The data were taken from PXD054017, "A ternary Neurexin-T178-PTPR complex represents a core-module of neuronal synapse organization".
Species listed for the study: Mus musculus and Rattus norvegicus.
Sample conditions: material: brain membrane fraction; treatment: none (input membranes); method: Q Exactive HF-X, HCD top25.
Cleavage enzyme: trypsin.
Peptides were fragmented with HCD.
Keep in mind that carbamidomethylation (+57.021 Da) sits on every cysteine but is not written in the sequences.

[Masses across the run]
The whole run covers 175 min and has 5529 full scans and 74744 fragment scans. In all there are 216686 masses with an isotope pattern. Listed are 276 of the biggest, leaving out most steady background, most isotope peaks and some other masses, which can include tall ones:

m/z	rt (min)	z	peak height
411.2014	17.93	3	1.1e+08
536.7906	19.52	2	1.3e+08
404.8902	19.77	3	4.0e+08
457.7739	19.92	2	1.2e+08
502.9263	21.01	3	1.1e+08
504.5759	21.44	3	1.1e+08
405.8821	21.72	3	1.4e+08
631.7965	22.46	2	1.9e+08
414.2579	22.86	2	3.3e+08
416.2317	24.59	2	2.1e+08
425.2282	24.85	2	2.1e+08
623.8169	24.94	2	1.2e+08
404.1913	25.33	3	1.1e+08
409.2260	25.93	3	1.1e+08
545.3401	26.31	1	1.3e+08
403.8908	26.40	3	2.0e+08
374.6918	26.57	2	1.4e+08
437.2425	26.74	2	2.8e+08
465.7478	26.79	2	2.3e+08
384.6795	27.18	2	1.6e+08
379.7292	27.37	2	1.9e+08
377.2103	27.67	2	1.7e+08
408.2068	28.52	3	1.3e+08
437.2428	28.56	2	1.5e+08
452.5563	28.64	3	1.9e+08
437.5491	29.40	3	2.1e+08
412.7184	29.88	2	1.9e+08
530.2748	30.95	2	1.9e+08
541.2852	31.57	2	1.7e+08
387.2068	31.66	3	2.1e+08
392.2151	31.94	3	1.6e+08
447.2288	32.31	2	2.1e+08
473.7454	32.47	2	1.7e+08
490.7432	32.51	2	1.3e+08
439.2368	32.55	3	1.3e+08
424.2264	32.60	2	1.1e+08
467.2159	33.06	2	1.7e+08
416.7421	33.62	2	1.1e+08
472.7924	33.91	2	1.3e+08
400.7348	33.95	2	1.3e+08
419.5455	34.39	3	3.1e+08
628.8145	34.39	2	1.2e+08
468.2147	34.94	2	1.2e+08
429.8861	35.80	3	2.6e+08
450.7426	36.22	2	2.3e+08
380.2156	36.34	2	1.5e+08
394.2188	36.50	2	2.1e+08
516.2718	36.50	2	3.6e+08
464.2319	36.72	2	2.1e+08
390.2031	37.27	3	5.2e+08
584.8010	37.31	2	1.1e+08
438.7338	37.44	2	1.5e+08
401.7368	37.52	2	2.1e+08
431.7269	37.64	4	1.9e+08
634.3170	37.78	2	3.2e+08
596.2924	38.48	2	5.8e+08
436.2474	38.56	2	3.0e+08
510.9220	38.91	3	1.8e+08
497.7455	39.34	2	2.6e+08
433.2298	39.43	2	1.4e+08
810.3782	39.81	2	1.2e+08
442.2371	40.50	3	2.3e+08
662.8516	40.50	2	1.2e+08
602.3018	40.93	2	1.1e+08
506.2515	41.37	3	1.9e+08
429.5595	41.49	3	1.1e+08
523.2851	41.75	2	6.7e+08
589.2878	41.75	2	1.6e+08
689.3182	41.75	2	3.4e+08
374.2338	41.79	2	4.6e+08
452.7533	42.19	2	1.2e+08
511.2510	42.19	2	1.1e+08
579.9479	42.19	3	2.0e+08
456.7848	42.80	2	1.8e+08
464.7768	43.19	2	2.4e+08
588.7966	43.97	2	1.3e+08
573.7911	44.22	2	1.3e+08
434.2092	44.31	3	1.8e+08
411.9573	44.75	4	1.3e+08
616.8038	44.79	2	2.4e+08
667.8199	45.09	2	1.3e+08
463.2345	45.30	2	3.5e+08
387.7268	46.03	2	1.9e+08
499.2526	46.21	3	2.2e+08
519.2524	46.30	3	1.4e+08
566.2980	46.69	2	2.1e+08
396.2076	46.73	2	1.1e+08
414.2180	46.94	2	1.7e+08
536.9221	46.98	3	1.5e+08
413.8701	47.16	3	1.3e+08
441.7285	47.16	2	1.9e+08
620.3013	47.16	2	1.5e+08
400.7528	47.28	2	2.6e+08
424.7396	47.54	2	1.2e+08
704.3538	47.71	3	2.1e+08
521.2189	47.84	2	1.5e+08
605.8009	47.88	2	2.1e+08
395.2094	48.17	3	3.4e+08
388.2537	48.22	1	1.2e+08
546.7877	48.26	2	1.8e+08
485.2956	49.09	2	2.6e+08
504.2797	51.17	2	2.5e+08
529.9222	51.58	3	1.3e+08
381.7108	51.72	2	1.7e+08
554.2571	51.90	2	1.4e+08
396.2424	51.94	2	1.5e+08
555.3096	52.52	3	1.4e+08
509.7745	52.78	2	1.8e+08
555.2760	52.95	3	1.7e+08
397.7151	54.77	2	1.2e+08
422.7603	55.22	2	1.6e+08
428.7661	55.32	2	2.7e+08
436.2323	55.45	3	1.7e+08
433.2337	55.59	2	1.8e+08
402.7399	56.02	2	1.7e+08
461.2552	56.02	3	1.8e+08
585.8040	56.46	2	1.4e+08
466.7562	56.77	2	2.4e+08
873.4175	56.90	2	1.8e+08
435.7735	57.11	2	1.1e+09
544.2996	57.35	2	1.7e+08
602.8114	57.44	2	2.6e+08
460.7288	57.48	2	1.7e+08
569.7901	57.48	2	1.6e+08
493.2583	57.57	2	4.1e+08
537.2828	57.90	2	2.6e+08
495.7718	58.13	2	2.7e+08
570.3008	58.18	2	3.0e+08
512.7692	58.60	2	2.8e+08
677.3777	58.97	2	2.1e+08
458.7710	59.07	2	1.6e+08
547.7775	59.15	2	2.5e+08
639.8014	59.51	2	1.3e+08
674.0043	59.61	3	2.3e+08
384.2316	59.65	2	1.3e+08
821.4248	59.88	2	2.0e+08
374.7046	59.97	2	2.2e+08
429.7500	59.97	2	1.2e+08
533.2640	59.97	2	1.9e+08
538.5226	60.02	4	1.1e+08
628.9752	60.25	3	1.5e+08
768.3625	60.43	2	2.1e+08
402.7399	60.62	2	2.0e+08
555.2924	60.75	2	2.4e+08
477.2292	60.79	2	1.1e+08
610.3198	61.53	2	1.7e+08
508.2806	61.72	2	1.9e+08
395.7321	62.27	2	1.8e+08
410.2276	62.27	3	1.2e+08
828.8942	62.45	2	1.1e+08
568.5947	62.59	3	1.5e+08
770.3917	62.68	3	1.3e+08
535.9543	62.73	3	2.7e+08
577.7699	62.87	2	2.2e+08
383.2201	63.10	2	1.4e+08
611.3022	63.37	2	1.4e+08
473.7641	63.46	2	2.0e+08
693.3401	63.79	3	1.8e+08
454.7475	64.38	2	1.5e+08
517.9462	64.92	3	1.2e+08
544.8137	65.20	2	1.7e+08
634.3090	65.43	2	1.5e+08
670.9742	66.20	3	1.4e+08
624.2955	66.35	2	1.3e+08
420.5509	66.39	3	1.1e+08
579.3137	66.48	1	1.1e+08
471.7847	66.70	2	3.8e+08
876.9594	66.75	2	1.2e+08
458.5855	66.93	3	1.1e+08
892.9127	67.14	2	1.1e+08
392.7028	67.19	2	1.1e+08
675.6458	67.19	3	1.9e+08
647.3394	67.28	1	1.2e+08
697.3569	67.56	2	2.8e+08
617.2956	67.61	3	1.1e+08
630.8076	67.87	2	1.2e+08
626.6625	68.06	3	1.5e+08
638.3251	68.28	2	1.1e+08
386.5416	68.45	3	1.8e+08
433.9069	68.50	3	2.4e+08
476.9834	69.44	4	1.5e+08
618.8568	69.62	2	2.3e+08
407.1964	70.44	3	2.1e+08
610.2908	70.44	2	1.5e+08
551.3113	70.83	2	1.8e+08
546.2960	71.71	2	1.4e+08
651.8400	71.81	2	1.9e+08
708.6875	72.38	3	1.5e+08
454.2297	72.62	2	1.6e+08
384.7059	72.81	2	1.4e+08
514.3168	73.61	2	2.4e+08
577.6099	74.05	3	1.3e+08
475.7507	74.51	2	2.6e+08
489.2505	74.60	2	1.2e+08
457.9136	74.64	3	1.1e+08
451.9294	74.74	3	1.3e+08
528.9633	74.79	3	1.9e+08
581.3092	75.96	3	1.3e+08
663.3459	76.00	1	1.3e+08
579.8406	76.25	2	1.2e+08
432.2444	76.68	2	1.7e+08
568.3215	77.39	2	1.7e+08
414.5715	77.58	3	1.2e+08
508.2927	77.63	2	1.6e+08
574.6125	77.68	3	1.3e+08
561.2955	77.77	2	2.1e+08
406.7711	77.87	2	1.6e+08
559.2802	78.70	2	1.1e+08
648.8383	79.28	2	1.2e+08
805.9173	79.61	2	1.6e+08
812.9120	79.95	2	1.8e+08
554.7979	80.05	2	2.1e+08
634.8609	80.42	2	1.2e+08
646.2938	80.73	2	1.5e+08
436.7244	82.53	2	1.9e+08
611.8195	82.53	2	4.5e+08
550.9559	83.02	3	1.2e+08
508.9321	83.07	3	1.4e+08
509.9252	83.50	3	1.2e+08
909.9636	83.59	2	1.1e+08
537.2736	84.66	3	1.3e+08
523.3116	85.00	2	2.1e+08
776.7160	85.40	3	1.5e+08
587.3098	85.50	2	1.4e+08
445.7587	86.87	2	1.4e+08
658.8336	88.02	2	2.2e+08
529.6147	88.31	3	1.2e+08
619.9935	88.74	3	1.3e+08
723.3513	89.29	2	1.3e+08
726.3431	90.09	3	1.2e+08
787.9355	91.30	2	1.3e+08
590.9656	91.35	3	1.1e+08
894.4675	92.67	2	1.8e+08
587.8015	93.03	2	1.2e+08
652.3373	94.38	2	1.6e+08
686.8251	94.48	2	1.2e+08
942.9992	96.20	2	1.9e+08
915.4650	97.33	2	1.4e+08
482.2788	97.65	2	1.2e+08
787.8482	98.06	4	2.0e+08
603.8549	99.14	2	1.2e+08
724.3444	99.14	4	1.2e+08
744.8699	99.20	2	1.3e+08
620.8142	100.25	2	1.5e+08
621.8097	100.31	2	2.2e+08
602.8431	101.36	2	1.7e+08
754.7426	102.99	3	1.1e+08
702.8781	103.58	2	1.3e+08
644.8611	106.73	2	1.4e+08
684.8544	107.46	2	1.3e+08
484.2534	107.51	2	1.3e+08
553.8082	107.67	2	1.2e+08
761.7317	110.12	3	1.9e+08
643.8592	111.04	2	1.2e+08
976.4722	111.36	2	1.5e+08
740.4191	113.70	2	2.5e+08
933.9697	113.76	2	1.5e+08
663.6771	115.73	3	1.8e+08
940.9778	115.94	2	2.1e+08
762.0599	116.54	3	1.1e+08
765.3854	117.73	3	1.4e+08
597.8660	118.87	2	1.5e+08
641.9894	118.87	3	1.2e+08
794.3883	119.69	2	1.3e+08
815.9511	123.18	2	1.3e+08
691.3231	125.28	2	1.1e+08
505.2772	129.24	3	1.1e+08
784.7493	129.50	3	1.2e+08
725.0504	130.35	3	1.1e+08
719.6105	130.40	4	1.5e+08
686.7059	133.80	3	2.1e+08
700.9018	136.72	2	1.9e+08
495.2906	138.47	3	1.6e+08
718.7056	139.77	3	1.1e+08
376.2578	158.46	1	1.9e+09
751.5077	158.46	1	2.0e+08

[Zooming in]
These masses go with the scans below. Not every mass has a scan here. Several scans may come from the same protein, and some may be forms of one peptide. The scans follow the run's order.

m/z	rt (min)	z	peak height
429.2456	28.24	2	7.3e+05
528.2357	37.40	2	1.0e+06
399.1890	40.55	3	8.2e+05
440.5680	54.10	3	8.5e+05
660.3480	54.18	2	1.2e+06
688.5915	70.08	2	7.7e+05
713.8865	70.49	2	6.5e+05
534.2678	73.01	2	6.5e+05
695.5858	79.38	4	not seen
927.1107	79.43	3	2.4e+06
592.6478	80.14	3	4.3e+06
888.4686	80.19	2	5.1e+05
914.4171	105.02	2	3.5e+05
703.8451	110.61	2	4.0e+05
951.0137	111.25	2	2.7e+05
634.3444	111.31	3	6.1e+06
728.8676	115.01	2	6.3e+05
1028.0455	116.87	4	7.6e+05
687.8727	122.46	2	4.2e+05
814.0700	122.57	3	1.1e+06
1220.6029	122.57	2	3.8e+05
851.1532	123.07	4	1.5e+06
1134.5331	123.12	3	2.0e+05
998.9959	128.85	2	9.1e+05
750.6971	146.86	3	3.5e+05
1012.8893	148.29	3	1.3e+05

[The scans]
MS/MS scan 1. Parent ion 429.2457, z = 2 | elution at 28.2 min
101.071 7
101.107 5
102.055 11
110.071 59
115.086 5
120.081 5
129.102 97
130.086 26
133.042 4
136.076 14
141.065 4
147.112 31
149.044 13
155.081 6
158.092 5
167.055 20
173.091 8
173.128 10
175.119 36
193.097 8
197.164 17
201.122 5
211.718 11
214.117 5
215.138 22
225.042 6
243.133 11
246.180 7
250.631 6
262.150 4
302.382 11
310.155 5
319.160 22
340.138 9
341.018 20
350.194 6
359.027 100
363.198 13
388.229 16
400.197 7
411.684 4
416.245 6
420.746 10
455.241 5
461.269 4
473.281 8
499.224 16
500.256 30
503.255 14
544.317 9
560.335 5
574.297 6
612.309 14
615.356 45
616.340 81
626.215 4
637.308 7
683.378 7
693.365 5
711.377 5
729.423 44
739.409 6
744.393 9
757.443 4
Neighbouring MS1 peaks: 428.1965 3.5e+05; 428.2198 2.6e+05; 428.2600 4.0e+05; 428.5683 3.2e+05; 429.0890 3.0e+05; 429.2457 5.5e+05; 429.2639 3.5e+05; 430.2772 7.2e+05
Marked peaks: y1 +R 175.12, y2 +S 262.15, y5 +GSP 503.26, y6 +L 616.34, y7 +L 729.42, y1-17 158.09, a1 101.07
Best hit: QLLGSPSR
Chance of being right: 0.90
Source protein: Dihydrolipoyllysine-residue acetyltransferase component of pyruvate dehydrogenase complex, mitochondrial (Dlat, Q8BMF4)

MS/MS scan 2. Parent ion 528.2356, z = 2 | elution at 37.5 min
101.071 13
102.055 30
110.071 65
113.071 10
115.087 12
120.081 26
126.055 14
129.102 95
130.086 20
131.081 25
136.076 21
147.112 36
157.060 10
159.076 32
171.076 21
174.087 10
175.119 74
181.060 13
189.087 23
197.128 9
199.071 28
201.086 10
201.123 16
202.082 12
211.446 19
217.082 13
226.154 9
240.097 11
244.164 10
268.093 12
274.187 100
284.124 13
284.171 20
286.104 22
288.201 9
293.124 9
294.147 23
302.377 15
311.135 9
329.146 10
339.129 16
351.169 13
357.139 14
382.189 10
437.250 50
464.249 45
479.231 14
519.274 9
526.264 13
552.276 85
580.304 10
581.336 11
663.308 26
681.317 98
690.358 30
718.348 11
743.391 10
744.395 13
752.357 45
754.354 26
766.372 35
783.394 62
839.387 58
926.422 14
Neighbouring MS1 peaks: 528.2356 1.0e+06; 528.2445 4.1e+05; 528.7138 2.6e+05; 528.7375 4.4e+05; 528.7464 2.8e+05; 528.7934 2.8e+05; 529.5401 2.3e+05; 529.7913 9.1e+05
Marked peaks: y1 +R 175.12, y2 +V 274.19, y3 +Y 437.25, y4 +D 552.28, y5 +E 681.32, y6 +A 752.36, y7 +S 839.39, y8 +S 926.42, b2 +ES 217.08, y5-18 663.31, b2-18 199.07, b3-18 286.10, b4-18 357.14, a1 102.06, a2 189.09, internal SA-28 131.08, internal SA 159.08, internal AE 201.09, imm Y 136.08
Best hit: ESSAEDYVR
Chance of being right: 0.99
Source protein: Glutamate receptor ionotropic, NMDA 3A (Grin3a, A2AIR5)

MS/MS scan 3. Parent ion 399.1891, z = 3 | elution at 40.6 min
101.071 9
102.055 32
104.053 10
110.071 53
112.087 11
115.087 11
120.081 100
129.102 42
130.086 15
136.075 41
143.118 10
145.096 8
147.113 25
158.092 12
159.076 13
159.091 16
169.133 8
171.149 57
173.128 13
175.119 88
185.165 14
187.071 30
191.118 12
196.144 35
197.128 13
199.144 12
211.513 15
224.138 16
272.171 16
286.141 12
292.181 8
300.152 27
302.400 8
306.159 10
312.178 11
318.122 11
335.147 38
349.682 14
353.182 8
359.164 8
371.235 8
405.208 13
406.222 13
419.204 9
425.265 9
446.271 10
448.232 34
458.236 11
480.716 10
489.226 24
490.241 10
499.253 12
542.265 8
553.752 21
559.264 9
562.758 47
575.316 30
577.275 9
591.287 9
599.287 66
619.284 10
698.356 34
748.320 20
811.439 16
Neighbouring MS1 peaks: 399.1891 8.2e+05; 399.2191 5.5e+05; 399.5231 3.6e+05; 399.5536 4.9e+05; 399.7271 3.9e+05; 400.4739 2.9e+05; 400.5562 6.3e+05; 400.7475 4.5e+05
Marked peaks: y1 +R 175.12, y2 +C 335.15, y3 +L 448.23, y4 +E 577.28, y7^2+ +RDE 489.23, y8^2+ +F 562.76, b4 490.24, b5 +E 619.28, b6 +E 748.32, y1-17 158.09, y2-17 318.12, y4-18 559.26, y7-17^2+ 480.72, y8-18^2+ 553.75, a2 191.12, a5 591.29, internal FRD 419.20, imm E 102.06, imm R-17 112.09, imm F 120.08
Best hit: AFRDEELCR
Chance of being right: 0.99
Source protein: Attractin-like protein 1 (Atrnl1, Q6A051)

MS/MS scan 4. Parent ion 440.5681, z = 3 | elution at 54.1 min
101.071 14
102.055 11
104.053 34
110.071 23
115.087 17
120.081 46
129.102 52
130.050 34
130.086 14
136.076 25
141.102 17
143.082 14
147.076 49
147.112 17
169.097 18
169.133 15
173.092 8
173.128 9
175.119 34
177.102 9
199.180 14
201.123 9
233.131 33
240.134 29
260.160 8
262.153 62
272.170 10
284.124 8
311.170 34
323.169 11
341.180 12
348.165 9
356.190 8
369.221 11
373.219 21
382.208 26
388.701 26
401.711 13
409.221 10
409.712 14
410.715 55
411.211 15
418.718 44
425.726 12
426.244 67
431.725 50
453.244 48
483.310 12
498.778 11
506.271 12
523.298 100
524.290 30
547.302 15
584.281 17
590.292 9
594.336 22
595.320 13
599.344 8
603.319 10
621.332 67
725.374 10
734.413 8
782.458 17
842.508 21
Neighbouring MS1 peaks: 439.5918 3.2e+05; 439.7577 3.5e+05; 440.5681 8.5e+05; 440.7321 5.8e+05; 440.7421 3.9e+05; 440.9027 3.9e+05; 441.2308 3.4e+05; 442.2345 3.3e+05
Marked peaks: y1 +R 175.12, y2 +P 272.17, y4 +PG 426.24, y5 +P 523.30, y5^2+ 262.15, y6 +A 594.34, y7 +M 725.37, b2 +AA 143.08, b3 +P 240.13, b4 +A 311.17, b5 +A 382.21, b6 +A 453.24, b8 +AA 595.32, y4-17 409.22, b7-18 506.27, a2 115.09, internal APPG 323.17, imm M 104.05
Best hit: AAPAAAAAMAPPGPR
Chance of being right: 0.99
Source protein: Dihydrolipoyllysine-residue acetyltransferase component of pyruvate dehydrogenase complex, mitochondrial (Dlat, Q8BMF4)

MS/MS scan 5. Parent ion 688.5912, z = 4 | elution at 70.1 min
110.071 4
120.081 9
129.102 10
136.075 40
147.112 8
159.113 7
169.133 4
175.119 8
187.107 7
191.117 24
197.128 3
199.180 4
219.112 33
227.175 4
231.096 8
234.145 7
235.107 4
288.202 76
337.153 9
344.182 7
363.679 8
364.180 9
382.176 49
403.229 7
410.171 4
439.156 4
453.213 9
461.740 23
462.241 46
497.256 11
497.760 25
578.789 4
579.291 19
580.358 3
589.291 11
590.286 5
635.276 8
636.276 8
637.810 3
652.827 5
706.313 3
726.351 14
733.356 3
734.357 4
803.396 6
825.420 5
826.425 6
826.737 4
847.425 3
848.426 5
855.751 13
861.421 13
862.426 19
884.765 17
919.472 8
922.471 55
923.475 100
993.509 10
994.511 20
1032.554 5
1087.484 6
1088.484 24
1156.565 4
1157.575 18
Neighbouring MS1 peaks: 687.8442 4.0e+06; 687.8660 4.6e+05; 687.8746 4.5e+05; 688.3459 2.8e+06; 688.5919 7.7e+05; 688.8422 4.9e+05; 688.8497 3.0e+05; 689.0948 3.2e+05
Marked peaks: y1 +K 147.11, y2 +S 234.15, y11^2+ 589.29, y1-18 129.10, y10-18 1088.48, imm F 120.08
Best hit: ECDGLVDALIFIVQ[+0.9840]AEIGQKDSDSK
Chance of being right: 0.25
Source protein: Catenin delta-1 (Ctnnd1, P30999), if the peptide is right

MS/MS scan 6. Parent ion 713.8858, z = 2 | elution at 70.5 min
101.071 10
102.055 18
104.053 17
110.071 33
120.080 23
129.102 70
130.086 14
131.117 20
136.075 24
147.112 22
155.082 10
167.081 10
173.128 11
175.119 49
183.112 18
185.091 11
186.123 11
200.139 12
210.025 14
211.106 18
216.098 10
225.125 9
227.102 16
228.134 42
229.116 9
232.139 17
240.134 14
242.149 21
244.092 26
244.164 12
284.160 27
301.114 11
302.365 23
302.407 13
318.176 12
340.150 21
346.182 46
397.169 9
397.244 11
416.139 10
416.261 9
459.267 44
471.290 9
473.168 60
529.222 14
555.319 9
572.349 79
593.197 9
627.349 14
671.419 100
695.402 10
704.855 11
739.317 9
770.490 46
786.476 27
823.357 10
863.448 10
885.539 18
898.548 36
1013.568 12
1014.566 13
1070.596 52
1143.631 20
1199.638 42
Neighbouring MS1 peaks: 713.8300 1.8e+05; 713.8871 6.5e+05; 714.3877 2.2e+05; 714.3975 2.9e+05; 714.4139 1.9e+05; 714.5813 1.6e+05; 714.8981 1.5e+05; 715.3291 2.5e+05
Marked peaks: y1 +R 175.12, y2 +G 232.14, y3 +N 346.18, y4 +I 459.27, y5 +L 572.35, y6 +V 671.42, y7 +V 770.49, y8 +Q 898.55, y9 +D 1013.57, y10 +G 1070.60, y11 +E 1199.64, b2 +LN 228.13, b5 +EGD 529.22, y5-17 555.32, b2-17 211.11, b3-17 340.15, b4-17 397.17, b7-17 739.32, a2 200.14, internal NE-28 216.10, internal NE 244.09, internal NEG 301.11, internal NEGD 416.14, imm Q 101.07, imm E 102.06, y9 isotope 1014.57
Best hit: LNEGDQVVLINGR
Chance of being right: 0.99
Source protein: Tyrosine-protein phosphatase non-receptor type 4 (Ptpn4, Q9WU22)

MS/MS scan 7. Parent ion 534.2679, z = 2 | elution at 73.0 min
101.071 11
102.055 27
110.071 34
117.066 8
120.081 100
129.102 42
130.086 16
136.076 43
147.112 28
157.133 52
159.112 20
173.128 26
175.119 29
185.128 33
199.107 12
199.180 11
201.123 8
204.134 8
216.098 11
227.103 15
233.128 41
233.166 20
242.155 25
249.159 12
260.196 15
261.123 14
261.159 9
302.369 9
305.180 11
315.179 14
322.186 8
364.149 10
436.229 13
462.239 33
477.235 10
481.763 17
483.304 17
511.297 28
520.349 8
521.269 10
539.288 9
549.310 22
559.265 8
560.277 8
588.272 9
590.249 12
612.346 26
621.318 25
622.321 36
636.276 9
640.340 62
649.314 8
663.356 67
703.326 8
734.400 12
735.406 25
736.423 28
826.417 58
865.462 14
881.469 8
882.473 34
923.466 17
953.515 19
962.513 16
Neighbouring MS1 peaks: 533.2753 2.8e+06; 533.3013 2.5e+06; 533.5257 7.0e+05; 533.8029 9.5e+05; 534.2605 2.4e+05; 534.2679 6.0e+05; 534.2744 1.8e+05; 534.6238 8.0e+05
Marked peaks: y1 +R 175.12, y2 +F 322.19, y3 +N 436.23, y4 +L 549.31, y5 +N 663.36, y6 +Y 826.42, y7 +P 923.47, y7^2+ 462.24, a2 117.07, imm F 120.08, imm Y 136.08
Best hit: GSPYNLNFR
Chance of being right: 0.98
Source protein: Tyrosine-protein phosphatase non-receptor type 4 (Ptpn4, Q9WU22)
Apparently also in the isolation window: LAFLTNTTGK, charge 2, m/z 533.30; its peaks: y1 147.11, b2 185.13, y2 204.13, y3 305.18, y6 621.32, y7 734.40, y8 881.47

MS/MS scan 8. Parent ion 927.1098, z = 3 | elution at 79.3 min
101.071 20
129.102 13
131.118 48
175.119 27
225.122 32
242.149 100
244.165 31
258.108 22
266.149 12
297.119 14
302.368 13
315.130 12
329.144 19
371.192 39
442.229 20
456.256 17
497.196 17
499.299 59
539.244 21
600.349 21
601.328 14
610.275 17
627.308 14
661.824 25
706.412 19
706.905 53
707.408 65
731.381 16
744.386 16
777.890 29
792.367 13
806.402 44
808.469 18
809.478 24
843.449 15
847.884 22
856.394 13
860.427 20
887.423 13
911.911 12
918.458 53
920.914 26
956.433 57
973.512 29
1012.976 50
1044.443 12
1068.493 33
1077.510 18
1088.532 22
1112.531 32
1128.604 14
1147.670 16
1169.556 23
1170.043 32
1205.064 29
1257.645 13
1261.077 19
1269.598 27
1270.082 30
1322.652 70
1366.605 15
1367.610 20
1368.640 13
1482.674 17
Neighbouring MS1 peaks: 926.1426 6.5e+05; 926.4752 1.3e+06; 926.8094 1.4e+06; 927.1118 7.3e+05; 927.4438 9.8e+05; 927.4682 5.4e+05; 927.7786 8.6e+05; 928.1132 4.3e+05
Marked peaks: y1 +R 175.12, y4 +PVQ 499.30, y5 +T 600.35, y6 +M 731.38, y7 +E 860.43, y8 +L 973.51, y9 +D 1088.53, y11 +PH 1322.65, y11^2+ 661.82, y12 +C 1482.67, y13^2+ +T 792.37, y14^2+ +Q 856.39, y15^2+ +E 920.91, y16^2+ +A 956.43, y17^2+ +L 1012.98, y19^2+ +AQ 1112.53, y20^2+ +N 1169.56, y21^2+ +A 1205.06, y22^2+ +E 1269.60, b2 +LQ 242.15, b3 +E 371.19, b4 +A 442.23, b6 +NA 627.31, y14-17^2+ 847.88, y15-18^2+ 911.91, y22-17^2+ 1261.08, b2-17 225.12, b5-17 539.24, b6-17 610.28, internal QE 258.11, internal EAN-18 297.12, internal EAN 315.13, internal QEA 329.14, imm Q 101.07, y20^2+ isotope 1170.04, y22^2+ isotope 1270.08
Best hit: LQEANAQLAEQTCPHDLEMTPVQR
Chance of being right: 0.99
Source protein: Lethal(2) giant larvae protein homolog 1 (Llgl1, Q80Y17)
Apparently also in the isolation window: EIGPAEEWVVKDQEPK, charge 2, m/z 927.47; its peaks: y2 244.17, y6 744.39, y7 843.45, y9 1128.60, y10 1257.65

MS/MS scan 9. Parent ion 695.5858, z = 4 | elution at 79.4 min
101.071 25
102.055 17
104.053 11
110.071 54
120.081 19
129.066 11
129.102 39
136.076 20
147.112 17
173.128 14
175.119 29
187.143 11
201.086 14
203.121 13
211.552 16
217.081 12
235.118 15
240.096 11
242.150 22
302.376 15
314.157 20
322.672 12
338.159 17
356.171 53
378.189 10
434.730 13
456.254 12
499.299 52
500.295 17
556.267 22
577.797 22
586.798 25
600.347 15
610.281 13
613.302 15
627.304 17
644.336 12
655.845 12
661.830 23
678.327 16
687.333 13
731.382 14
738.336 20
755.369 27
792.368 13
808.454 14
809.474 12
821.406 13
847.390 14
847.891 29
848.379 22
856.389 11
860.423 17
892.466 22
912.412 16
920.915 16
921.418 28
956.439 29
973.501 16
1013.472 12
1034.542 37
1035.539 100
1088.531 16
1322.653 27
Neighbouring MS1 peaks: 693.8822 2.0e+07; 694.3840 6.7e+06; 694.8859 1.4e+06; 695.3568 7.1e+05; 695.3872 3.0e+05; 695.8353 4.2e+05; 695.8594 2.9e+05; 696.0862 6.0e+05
Same neutral mass as scan 8, in a different charge state and at about the same time. Recurring here: scan 8's y8, y9, y11, y11^2+, y13^2+, y14^2+, y15^2+ and y16^2+.
Marked peaks: y1 +R 175.12, y4 +PVQ 499.30, y5 +T 600.35, y6 +M 731.38, y7 +E 860.42, y8 +L 973.50, y9 +D 1088.53, y10^2+ +H 613.30, y11 +P 1322.65, y11^2+ 661.83, y13^2+ +TC 792.37, y14^2+ +Q 856.39, y15^2+ +E 920.92, y16^2+ +A 956.44, b2 +LQ 242.15, b5 +EAN 556.27, b6 +A 627.30, b7 +Q 755.37, y14-18^2+ 847.39, y14-17^2+ 847.89, y15-17^2+ 912.41, b6-17 610.28, b7-17 738.34, internal EA 201.09, internal PH 235.12, imm Q 101.07, imm E 102.06, imm M 104.05, imm H 110.07, y4 isotope 500.30, y14-17^2+ isotope 848.38, y15^2+ isotope 921.42
Best hit: LQEANAQLAEQTCPHDLEMTPVQR
Chance of being right: 0.99
Source protein: Lethal(2) giant larvae protein homolog 1 (Llgl1, Q80Y17)

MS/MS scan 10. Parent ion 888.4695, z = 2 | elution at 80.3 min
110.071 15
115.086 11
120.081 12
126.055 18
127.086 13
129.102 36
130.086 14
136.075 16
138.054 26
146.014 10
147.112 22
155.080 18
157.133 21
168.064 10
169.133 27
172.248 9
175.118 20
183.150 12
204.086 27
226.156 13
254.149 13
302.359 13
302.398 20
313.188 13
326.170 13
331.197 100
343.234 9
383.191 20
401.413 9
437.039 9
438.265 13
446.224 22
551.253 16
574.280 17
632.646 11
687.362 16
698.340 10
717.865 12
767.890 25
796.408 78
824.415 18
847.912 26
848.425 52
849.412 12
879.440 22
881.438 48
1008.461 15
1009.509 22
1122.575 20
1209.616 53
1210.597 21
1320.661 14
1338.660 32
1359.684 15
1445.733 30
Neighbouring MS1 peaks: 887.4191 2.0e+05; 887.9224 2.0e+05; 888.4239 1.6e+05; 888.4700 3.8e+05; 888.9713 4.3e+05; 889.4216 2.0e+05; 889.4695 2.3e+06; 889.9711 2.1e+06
Marked peaks: y1 +K 147.11, y3 +PS 331.20, y4 +D 446.22, y5 +Q 574.28, y6 +L 687.36, y7 +H 824.42, y8 +G 881.44, y9 +Q 1009.51, y10 +L 1122.58, y11 +S 1209.62, y12 +E 1338.66, y14^2+ +PV 767.89, y15^2+ +G 796.41, b5 438.27, b14 1445.73, y1-18 129.10, y1-17 130.09, y3-18 313.19, y12-18 1320.66, a2 157.13, parent-18^2+ 879.44, internal GP-28 127.09, internal GP 155.08, internal GPV 254.15, internal PVE 326.17, internal GPVE 383.19, imm H 110.07
Best hit: ALGPVESLQGHLQDPSK
Chance of being right: 0.99
Source protein: Lethal(2) giant larvae protein homolog 1 (Llgl1, Q80Y17)

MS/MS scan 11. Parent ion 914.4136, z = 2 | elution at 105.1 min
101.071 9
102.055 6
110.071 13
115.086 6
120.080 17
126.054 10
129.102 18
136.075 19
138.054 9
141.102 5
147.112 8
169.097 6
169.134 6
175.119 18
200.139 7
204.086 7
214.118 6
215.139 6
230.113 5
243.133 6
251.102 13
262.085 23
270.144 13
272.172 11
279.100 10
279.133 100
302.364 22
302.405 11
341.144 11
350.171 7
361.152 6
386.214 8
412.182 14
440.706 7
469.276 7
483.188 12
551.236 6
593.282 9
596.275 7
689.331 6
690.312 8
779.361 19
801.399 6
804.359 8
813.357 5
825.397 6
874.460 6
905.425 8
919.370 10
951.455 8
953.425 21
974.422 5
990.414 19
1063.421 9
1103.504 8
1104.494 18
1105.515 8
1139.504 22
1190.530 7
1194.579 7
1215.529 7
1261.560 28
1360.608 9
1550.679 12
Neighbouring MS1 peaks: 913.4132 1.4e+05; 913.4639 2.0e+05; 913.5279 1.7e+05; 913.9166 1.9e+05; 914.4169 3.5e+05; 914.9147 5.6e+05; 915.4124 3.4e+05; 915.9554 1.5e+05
Marked peaks: y1 +R 175.12, y2 +P 272.17, y3 +N 386.21, y6 +STD 689.33, y7 +D 804.36, y8 +D 919.37, y9 +A 990.41, y10 +L 1103.50, b2 +DY 279.10, b4 +FG 483.19, b5 +L 596.28, a2 251.10, parent-17^2+ 905.43, imm Q 101.07, imm F 120.08, imm Y 136.08, y10 isotope 1104.49, y10 2nd isotope 1105.52
Best hit: DYFGLQLADDSTDNPR selected as M+1
Chance of being right: 0.99
Source protein: Tyrosine-protein phosphatase non-receptor type 4 (Ptpn4, Q9WU22)

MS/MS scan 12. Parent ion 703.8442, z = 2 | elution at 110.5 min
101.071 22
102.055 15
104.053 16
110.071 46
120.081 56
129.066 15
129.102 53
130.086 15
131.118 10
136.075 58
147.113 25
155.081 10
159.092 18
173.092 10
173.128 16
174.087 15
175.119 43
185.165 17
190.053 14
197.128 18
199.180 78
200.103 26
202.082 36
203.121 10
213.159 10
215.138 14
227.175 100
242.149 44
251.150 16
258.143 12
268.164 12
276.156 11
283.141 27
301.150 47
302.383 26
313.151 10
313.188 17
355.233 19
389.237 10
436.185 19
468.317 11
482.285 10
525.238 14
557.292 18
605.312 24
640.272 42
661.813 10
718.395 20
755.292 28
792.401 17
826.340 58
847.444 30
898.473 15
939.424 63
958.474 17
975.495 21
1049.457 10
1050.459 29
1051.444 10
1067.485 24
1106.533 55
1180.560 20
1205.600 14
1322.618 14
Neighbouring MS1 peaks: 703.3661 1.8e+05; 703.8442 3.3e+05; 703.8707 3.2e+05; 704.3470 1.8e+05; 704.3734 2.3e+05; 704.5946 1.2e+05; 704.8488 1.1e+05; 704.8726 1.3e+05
Marked peaks: y1 +K 147.11, y2 +E 276.16, y3 +L 389.24, y5 +SE 605.31, y6 +L 718.40, y7 +E 847.44, y8 +Q 975.50, y9 +M 1106.53, y10 +V 1205.60, b2 +NS 202.08, b3 +V 301.15, y1-18 129.10, y1-17 130.09, y2-18 258.14, y8-17 958.47, b3-18 283.14, a2 174.09, imm Q 101.07, imm E 102.06, imm M 104.05
Best hit: NSVMQELSELEK
Chance of being right: 0.99
Source protein: Glutamate receptor ionotropic, NMDA 3A (Grin3a, A2AIR5)
Apparently also in the isolation window: LLIQLADGFCEK, charge 2, m/z 703.87; its peaks: b2 227.18, y3 436.19, b4 468.32, y5 640.27, y6 755.29, y7 826.34, y8 939.42, y9 1067.49, y10 1180.56

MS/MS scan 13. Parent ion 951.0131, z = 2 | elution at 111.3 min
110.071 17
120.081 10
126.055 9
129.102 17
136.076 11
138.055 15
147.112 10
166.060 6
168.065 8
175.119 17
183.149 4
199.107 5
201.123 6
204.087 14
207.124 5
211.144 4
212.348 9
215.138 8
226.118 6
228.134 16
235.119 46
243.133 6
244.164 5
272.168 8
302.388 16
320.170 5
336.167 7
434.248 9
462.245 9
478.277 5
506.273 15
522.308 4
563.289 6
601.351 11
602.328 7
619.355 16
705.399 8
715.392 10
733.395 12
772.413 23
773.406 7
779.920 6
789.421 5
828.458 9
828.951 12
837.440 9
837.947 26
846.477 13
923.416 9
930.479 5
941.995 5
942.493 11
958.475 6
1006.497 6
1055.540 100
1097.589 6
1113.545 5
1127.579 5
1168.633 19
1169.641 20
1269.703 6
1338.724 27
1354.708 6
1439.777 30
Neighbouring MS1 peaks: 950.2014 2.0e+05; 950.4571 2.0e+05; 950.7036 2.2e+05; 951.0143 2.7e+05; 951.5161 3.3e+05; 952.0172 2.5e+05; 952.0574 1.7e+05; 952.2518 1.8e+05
Marked peaks: y1 +R 175.12, y2 +P 272.17, y7 772.41, y8 +W 958.48, y9 +P 1055.54, y10 +L 1168.63, y12 +GL 1338.72, y13 +T 1439.78, y15^2+ +PH 837.44, b2 +LN 228.13, b4 +PH 462.25, b5 +T 563.29, b7 +GL 733.40, b8 +L 846.48, b13 1354.71, y14-18^2+ 779.92, y15-17^2+ 828.95, b7-18 715.39, b8-18 828.46, a4 434.25, a7 705.40, parent-18^2+ 942.00, parent-17^2+ 942.49, internal LP-28 183.15, internal PH-28 207.12, internal LP 211.14, internal QP 226.12, internal PH 235.12, internal PHT 336.17, internal PHTGL 506.27, internal PHTGLL 619.36, imm H 110.07, imm F 120.08, y7 isotope 773.41, y10 isotope 1169.64
Best hit: LNPHTGLLPWPAGFQPR
Chance of being right: 0.99
Source protein: Lethal(2) giant larvae protein homolog 1 (Llgl1, Q80Y17)

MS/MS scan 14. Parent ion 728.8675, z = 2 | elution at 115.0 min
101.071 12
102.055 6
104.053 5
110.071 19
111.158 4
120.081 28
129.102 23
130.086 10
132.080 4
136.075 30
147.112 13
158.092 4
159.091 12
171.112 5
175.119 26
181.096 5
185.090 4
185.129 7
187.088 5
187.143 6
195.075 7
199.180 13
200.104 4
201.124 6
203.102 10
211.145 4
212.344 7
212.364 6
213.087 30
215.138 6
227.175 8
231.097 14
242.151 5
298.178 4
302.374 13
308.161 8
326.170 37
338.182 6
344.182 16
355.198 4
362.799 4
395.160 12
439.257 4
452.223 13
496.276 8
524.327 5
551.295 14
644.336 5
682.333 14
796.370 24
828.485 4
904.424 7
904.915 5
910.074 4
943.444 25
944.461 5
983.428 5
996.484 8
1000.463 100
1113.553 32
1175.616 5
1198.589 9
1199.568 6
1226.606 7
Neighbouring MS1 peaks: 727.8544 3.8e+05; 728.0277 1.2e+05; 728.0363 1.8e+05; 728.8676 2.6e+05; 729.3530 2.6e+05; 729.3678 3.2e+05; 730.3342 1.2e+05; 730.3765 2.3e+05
Marked peaks: y1 +R 175.12, y2 +Y 338.18, y3 +N 452.22, y4 +V 551.30, y5 +M 682.33, y6 +N 796.37, y7 +F 943.44, y8 +G 1000.46, y9 +L 1113.55, b2 +ET 231.10, b3 +L 344.18, y1-17 158.09, y8-17 983.43, b2-18 213.09, b3-18 326.17, b4-18 439.26, b5-18 496.28, a1 102.06, a2 203.10, internal LG 171.11, internal TL-28 187.14, internal LL-28 199.18, internal TL 215.14, internal LL 227.18, imm M 104.05, imm F 120.08, imm Y 136.08, y7 isotope 944.46
Best hit: ETLLGFNMVNYR
Chance of being right: 0.99
Source protein: Tyrosine-protein phosphatase non-receptor type 4 (Ptpn4, Q9WU22)

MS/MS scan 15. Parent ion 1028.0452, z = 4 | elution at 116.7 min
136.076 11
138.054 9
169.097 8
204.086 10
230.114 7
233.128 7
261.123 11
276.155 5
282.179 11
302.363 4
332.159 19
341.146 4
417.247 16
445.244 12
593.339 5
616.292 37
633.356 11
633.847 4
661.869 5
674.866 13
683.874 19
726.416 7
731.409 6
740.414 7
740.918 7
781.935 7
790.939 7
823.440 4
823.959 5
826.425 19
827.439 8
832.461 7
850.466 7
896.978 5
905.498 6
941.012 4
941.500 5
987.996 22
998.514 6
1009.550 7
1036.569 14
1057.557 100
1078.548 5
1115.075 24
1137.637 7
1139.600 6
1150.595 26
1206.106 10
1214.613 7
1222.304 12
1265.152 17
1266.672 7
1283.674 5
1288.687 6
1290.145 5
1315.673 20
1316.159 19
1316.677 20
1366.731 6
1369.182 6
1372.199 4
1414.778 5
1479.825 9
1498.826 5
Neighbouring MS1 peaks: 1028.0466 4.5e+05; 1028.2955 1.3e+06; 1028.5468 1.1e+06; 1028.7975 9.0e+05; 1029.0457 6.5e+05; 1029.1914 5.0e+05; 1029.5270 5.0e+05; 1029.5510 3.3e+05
Marked peaks: y2 +EK 276.16, y6 616.29, y8 +PL 826.43, y10 +PL 1036.57, y14 1414.78, y16^2+ +ER 850.47, y20^2+ 1057.56, y21^2+ +D 1115.08, y22^2+ +A 1150.60, y23^2+ +Q 1214.61, y24^2+ +T 1265.15, y25^2+ +T 1315.67, y26^2+ +L 1372.20, y34^3+ 1222.30, y36^3+ +AL 1283.67, b2 +YP 261.12, b3 +A 332.16, b4 +L 445.24, b10 1137.64, b11^2+ +Q 633.36, b12 +T 1366.73, b12^2+ 683.87, b13 +L 1479.83, b13^2+ 740.41, b14^2+ +T 790.94, b16^2+ +TQ 905.50, b17^2+ +A 941.01, b18^2+ +D 998.51, y23-17^2+ 1206.11, b12-18^2+ 674.87, b13-18^2+ 731.41, b14-18^2+ 781.94, b15-18^2+ 832.46, b16-17^2+ 896.98, a2 233.13, a4 417.25, internal PA 169.10, internal TQ 230.11, internal PAL 282.18, internal PGGE 341.15, imm Y 136.08, b11^2+ isotope 633.85, b13^2+ isotope 740.92, y8 isotope 827.44, b17^2+ isotope 941.50, y25^2+ isotope 1316.16, y25^2+ 2nd isotope 1316.68
Best hit: YPALPRPLTQQTLTTQADPSTEERPPALPLPLPGGEEK
Chance of being right: 0.98
Source protein: Synaptotagmin-3 (Syt3, O35681)

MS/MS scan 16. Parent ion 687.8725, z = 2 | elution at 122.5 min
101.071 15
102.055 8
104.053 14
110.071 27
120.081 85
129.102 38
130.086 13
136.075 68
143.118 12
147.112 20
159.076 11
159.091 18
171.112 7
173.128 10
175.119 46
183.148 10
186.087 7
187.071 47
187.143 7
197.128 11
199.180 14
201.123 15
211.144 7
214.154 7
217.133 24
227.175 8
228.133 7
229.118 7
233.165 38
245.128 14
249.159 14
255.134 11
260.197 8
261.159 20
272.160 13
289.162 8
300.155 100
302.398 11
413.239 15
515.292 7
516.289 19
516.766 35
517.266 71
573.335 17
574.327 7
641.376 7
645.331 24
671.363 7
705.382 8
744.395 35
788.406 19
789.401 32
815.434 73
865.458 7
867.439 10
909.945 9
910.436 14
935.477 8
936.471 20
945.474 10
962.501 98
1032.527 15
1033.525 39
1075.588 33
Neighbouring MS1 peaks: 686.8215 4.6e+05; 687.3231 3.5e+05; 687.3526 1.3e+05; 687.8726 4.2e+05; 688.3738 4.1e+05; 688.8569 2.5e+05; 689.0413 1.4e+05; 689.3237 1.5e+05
Marked peaks: y1 +R 175.12, y2 +N 289.16, y4 +NL 516.29, y5 +E 645.33, y6 +V 744.40, y7 +A 815.43, y8 +F 962.50, y9 +L 1075.59, b2 +DA 187.07, b3 +L 300.16, b4 +L 413.24, y8-17 945.47, a2 159.08, a3 272.16, internal AV-28 143.12, internal AV 171.11, internal LL-28 199.18, internal VE-28 201.12, internal LL 227.18, internal NL 228.13, internal VE 229.12, internal LF-28 233.17, internal LF 261.16, imm E 102.06, imm F 120.08
Best hit: DALLFAVENLNR
Chance of being right: 0.99
Source protein: Glutamate receptor ionotropic, NMDA 3A (Grin3a, A2AIR5)

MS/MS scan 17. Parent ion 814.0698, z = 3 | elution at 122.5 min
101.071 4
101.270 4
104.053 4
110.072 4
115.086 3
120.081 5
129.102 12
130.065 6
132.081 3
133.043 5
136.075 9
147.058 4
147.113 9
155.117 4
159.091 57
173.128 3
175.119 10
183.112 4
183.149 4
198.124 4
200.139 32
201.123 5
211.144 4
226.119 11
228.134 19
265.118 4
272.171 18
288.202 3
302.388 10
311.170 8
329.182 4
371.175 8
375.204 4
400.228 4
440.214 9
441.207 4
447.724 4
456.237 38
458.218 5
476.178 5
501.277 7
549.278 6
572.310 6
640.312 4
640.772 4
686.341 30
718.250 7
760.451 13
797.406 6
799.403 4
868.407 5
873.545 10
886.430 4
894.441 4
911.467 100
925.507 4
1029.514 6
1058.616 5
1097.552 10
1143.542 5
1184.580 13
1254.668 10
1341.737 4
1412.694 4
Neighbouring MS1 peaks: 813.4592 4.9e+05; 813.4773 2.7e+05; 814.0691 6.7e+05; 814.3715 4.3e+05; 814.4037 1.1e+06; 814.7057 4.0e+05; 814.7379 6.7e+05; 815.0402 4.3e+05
Marked peaks: y1 +R 175.12, y2 +P 272.17, y3 +Q 400.23, y4 +T 501.28, y5 +A 572.31, y8 +PQN 911.47, y8^2+ 456.24, y9 +W 1097.55, y9^2+ 549.28, y10 +S 1184.58, y12 +DI 1412.69, b2 +NI 228.13, b3 +T 329.18, b4 +E 458.22, b10 1143.54, y8-17 894.44, y8-17^2+ 447.72, b3-18 311.17, b4-18 440.21, a2 200.14, internal SL-28 173.13, internal SL-18 183.11, internal PL-28 183.15, internal PQ-28 198.12, internal SL 201.12, internal PL 211.14, internal PQ 226.12, internal PLC 371.18, internal CSLD 476.18, internal PQNATQ 640.31, imm Q 101.07, imm C(cam) 133.04, imm W 159.09
Best hit: NITEPLCSLDISWPQNATQPR
Chance of being right: 0.99
Source protein: Lethal(2) giant larvae protein homolog 1 (Llgl1, Q80Y17)

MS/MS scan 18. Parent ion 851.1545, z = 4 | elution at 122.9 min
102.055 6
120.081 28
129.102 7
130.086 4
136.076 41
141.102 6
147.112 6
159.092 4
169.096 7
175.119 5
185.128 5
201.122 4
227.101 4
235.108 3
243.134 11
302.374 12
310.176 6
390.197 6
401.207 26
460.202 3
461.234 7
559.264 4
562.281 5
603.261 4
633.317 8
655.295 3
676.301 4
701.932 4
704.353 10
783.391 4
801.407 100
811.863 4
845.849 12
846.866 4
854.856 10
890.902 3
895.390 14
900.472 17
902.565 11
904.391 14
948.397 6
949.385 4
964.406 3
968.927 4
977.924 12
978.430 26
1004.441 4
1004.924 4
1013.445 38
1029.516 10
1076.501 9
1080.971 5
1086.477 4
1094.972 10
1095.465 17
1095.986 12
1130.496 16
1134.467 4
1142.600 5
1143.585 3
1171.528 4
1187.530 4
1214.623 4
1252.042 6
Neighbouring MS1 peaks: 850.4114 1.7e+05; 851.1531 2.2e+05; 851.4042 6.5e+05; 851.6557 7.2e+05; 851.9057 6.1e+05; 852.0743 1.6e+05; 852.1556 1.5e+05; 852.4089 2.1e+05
Marked peaks: y1 +K 147.11, y4 +GGE 390.20, y5 +A 461.23, y6 +T 562.28, y7 +A 633.32, y8 +A 704.35, y9 +P 801.41, y9^2+ 401.21, y10 +V 900.47, y11 +E 1029.52, y12 +L 1142.60, b9 948.40, b10 +W 1134.47, b11^2+ +A 603.26, b17^2+ 854.86, b18^2+ +V 904.39, b19^2+ +F 977.92, b20^2+ +A 1013.45, b21^2+ +Y 1094.97, b22^2+ +A 1130.50, y1-18 129.10, y1-17 130.09, y9-18 783.39, b17-18^2+ 845.85, b18-18^2+ 895.39, b19-18^2+ 968.93, b20-18^2+ 1004.44, b20-17^2+ 1004.92, internal PA-28 141.10, internal PA 169.10, internal AL 185.13, internal AY 235.11, internal LE 243.13, imm E 102.06, imm F 120.08, imm Y 136.08, imm W 159.09, b9 isotope 949.39, b19^2+ isotope 978.43, b21^2+ isotope 1095.47, y12 isotope 1143.59
Best hit: DATHHGPTMWAGTNSGSVFAYALEVPAATAGGEK
Chance of being right: 0.99
Source protein: Lethal(2) giant larvae protein homolog 1 (Llgl1, Q80Y17)

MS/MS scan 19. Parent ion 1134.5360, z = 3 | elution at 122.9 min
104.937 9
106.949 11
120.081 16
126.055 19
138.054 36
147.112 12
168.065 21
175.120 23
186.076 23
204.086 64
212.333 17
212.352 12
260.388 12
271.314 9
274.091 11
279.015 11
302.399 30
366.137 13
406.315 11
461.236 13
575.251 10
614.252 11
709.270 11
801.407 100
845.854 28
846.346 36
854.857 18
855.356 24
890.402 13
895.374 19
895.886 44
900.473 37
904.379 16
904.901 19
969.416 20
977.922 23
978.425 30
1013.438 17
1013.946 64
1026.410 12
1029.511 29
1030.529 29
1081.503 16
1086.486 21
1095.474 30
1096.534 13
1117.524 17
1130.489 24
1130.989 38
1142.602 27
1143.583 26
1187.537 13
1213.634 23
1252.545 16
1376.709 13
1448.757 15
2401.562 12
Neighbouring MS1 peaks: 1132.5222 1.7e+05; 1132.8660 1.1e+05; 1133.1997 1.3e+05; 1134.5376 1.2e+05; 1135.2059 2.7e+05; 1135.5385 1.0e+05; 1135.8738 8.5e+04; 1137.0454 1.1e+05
Same neutral mass as scan 18, in a different charge state and at about the same time. Recurring here: scan 18's b20^2+, b22^2+, y1, y5, y9, y10, y11 and y12.
Marked peaks: y1 +K 147.11, y5 461.24, y9 801.41, y10 +V 900.47, y11 +E 1029.51, y12 +L 1142.60, y13 +A 1213.63, y14 +Y 1376.71, b17^2+ 854.86, b18^2+ +V 904.38, b19^2+ +F 977.92, b20^2+ +A 1013.44, b22^2+ +YA 1130.49, b4-18^2+ 204.09, b17-18^2+ 845.85, b17-17^2+ 846.35, b18-18^2+ 895.37, b18-17^2+ 895.89, b19-17^2+ 969.42, imm F 120.08, b17^2+ isotope 855.36, b19^2+ isotope 978.43, y11 isotope 1030.53, b22^2+ isotope 1130.99
Best hit: DATHHGPTMWAGTNSGSVFAYALEVPAATAGGEK
Chance of being right: 0.90
Source protein: Lethal(2) giant larvae protein homolog 1 (Llgl1, Q80Y17)

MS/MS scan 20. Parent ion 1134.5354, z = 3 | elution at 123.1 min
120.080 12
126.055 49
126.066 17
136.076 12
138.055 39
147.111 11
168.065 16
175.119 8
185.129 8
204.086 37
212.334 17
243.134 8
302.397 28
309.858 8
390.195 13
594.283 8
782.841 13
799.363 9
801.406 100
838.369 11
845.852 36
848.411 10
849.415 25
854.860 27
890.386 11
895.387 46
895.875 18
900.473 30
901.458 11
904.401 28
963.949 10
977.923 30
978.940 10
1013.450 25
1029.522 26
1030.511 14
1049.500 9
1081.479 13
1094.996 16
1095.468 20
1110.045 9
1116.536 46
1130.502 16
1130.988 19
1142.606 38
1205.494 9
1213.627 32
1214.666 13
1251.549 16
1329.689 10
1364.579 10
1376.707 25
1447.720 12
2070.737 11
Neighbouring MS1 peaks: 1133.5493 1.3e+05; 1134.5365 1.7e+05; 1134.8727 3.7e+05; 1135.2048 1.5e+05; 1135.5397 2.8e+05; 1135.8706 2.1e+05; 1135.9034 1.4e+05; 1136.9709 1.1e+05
The same precursor as scan 19 and at about the same time. Recurring here: that scan's b22^2+, y1, y9, y10, y11, y12, y13 and y14.
Marked peaks: y1 +K 147.11, y4 +GGE 390.20, y9 801.41, y10 +V 900.47, y11 +E 1029.52, y12 +L 1142.61, y13 +A 1213.63, y14 +Y 1376.71, y15 +A 1447.72, b11 1205.49, b15^2+ 782.84, b17^2+ +GS 854.86, b18^2+ +V 904.40, b19^2+ +F 977.92, b20^2+ +A 1013.45, b21^2+ +Y 1095.00, b22^2+ +A 1130.50, b24^2+ +LE 1251.55, b4-18^2+ 204.09, b8-18 799.36, b17-18^2+ 845.85, b18-18^2+ 895.39, b18-17^2+ 895.88, internal AL 185.13, internal LE 243.13, imm F 120.08, imm Y 136.08, y11 isotope 1030.51, b22^2+ isotope 1130.99
Best hit: DATHHGPTMWAGTNSGSVFAYALEVPAATAGGEK
Chance of being right: 0.90
Source protein: Lethal(2) giant larvae protein homolog 1 (Llgl1, Q80Y17)

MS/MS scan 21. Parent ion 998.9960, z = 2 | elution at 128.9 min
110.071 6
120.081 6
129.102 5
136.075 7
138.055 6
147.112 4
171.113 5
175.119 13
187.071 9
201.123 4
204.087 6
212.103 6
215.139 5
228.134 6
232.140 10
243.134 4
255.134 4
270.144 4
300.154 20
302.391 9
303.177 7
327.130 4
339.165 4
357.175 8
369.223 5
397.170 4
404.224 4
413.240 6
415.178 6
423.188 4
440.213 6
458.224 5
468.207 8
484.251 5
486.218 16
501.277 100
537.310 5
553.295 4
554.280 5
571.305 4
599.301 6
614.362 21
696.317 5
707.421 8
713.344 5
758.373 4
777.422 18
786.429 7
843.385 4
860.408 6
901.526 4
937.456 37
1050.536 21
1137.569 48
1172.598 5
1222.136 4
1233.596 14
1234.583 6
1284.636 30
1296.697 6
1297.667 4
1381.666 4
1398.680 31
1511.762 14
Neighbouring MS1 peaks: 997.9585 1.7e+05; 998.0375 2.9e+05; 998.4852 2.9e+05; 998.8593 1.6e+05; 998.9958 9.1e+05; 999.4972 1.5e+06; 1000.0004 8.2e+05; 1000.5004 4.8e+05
Marked peaks: y1 +R 175.12, y2 +G 232.14, y3 +A 303.18, y4 +T 404.22, y5 +P 501.28, y6 +L 614.36, y7 +Y 777.42, y8 +C 937.46, y9 +L 1050.54, y10 +S 1137.57, y11 +F 1284.64, y12 +N 1398.68, y13 +L 1511.76, b2 +AD 187.07, b3 +L 300.15, b4 +G 357.18, b5 +E 486.22, b6 +L 599.30, b7 +N 713.34, b8 +F 860.41, y5-17 484.25, b4-18 339.17, b5-18 468.21, b7-17 696.32, b8-17 843.39, a5 458.22, a6 571.31, internal LG 171.11, internal SL 201.12, internal EL-28 215.14, internal LN 228.13, internal EL 243.13, internal PTA 270.14, internal LGEL 413.24, internal DLGE 415.18, imm F 120.08, imm Y 136.08
Best hit: ADLGELNFSLCYLPTAGR
Chance of being right: 0.99
Source protein: Synaptotagmin-3 (Syt3, O35681)

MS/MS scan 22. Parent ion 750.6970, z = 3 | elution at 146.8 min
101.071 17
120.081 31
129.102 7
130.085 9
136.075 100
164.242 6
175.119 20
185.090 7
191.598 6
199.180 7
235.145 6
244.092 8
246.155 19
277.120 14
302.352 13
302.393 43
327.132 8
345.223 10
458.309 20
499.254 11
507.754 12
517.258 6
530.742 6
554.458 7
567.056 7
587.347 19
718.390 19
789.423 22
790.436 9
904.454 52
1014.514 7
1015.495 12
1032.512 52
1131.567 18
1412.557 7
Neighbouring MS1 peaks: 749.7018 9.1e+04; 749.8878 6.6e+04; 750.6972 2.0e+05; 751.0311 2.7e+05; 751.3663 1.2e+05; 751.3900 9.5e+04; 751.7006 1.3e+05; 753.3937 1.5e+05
Marked peaks: y1 +R 175.12, y2 +A 246.16, y3 +V 345.22, y4 +L 458.31, y5 +E 587.35, y6 +M 718.39, y7 +A 789.42, y8 +D 904.45, y9 +Q 1032.51, y10 +V 1131.57, b5 517.26, y9-17 1015.50, y9-18^2+ 507.75, b2-18 185.09, b5-18 499.25, internal QD 244.09, internal FE 277.12, internal YY 327.13, imm Q 101.07, imm F 120.08, imm Y 136.08, y7 isotope 790.44
Best hit: TTQSVFEYYVQDAMELVAR
Chance of being right: 0.99
Source protein: Glutamate receptor ionotropic, NMDA 3A (Grin3a, A2AIR5)

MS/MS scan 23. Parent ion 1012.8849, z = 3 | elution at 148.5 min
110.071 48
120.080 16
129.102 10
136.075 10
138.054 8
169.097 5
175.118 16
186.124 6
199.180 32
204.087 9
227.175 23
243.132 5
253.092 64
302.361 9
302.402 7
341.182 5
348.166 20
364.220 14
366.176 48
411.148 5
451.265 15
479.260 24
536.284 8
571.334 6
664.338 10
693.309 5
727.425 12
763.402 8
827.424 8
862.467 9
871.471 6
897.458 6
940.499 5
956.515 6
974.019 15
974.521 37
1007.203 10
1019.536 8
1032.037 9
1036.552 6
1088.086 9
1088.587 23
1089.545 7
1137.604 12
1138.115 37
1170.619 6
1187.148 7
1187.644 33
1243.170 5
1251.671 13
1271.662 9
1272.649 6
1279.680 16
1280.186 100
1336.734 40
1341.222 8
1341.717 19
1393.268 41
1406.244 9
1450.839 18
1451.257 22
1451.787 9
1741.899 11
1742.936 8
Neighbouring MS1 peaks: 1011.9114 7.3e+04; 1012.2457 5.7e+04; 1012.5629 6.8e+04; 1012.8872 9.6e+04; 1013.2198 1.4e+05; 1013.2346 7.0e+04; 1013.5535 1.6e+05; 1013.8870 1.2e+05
Marked peaks: y1 +R 175.12, y4 +PLW 571.33, y5 +R 727.43, y5^2+ 364.22, y8 +PPD 1036.55, y16^2+ 974.02, y18^2+ +LD 1088.09, y19^2+ +V 1137.60, y20^2+ +V 1187.15, y22^2+ +GQ 1279.68, b2 +HD 253.09, b3 +L 366.18, b4 +I 479.26, b5 +G 536.28, b6 +Q 664.34, b7 +V 763.40, b8 +V 862.47, y8-17 1019.54, b3-18 348.17, a4 451.27, parent-17^3+ 1007.20, imm H 110.07
Best hit: HDLIGQVVLDNLLELAEQPPDRPLWR
Chance of being right: 0.90
Source protein: Synaptotagmin-3 (Syt3, O35681)

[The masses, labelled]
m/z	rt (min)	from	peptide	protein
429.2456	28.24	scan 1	QLLGSPSR	Dlat
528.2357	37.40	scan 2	ESSAEDYVR	Grin3a
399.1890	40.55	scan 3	AFRDEELCR	Atrnl1
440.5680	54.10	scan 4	AAPAAAAAMAPPGPR	Dlat
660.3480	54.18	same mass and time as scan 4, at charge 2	AAPAAAAAMAPPGPR	Dlat
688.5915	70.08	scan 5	ECDGLVDALIFIVQ[+0.9840]AEIGQKDSDSK (only a guess)	Ctnnd1, if the peptide is right
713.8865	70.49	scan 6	LNEGDQVVLINGR	Ptpn4
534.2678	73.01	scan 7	GSPYNLNFR	Ptpn4
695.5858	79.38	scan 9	LQEANAQLAEQTCPHDLEMTPVQR	Llgl1
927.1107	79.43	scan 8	LQEANAQLAEQTCPHDLEMTPVQR	Llgl1
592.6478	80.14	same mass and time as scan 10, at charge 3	ALGPVESLQGHLQDPSK	Llgl1
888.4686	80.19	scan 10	ALGPVESLQGHLQDPSK	Llgl1
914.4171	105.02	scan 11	DYFGLQLADDSTDNPR selected as M+1	Ptpn4
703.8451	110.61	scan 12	NSVMQELSELEK	Grin3a
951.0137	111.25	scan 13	LNPHTGLLPWPAGFQPR	Llgl1
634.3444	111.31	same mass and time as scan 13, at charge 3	LNPHTGLLPWPAGFQPR	Llgl1
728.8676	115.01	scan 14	ETLLGFNMVNYR	Ptpn4
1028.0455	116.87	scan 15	YPALPRPLTQQTLTTQADPSTEERPPALPLPLPGGEEK	Syt3
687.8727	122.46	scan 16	DALLFAVENLNR	Grin3a
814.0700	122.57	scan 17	NITEPLCSLDISWPQNATQPR	Llgl1
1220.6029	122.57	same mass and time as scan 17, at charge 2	NITEPLCSLDISWPQNATQPR	Llgl1
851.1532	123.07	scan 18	DATHHGPTMWAGTNSGSVFAYALEVPAATAGGEK	Llgl1
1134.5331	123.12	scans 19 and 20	DATHHGPTMWAGTNSGSVFAYALEVPAATAGGEK	Llgl1
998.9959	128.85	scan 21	ADLGELNFSLCYLPTAGR	Syt3
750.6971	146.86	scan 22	TTQSVFEYYVQDAMELVAR	Grin3a
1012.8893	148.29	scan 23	HDLIGQVVLDNLLELAEQPPDRPLWR	Syt3

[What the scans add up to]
- Scans 1 and 4: 2 peptides of Dihydrolipoyllysine-residue acetyltransferase component of pyruvate dehydrogenase complex, mitochondrial (Dlat, Q8BMF4). These scans cover residues 75-82 and 392-406 of its 642 residues.
- Scans 2, 12, 16 and 22: 4 peptides of Glutamate receptor ionotropic, NMDA 3A (Grin3a, A2AIR5). These scans cover residues 126-137, 380-398, 799-807 and 1093-1104 of its 1135 residues.
- Scans 6, 7, 11 and 14: 4 peptides of Tyrosine-protein phosphatase non-receptor type 4 (Ptpn4, Q9WU22). These scans cover residues 68-83, 98-106, 281-292 and 560-572 of its 926 residues.
- Scans 8, 9, 10, 13, 17, 18, 19 and 20: 5 peptides of Lethal(2) giant larvae protein homolog 1 (Llgl1, Q80Y17). These scans cover residues 193-209, 573-589, 684-707, 734-767 and 940-960 of its 1036 residues.
- Scans 15, 21 and 23: 3 peptides of Synaptotagmin-3 (Syt3, O35681). These scans cover residues 228-265, 392-417 and 427-444 of its 587 residues.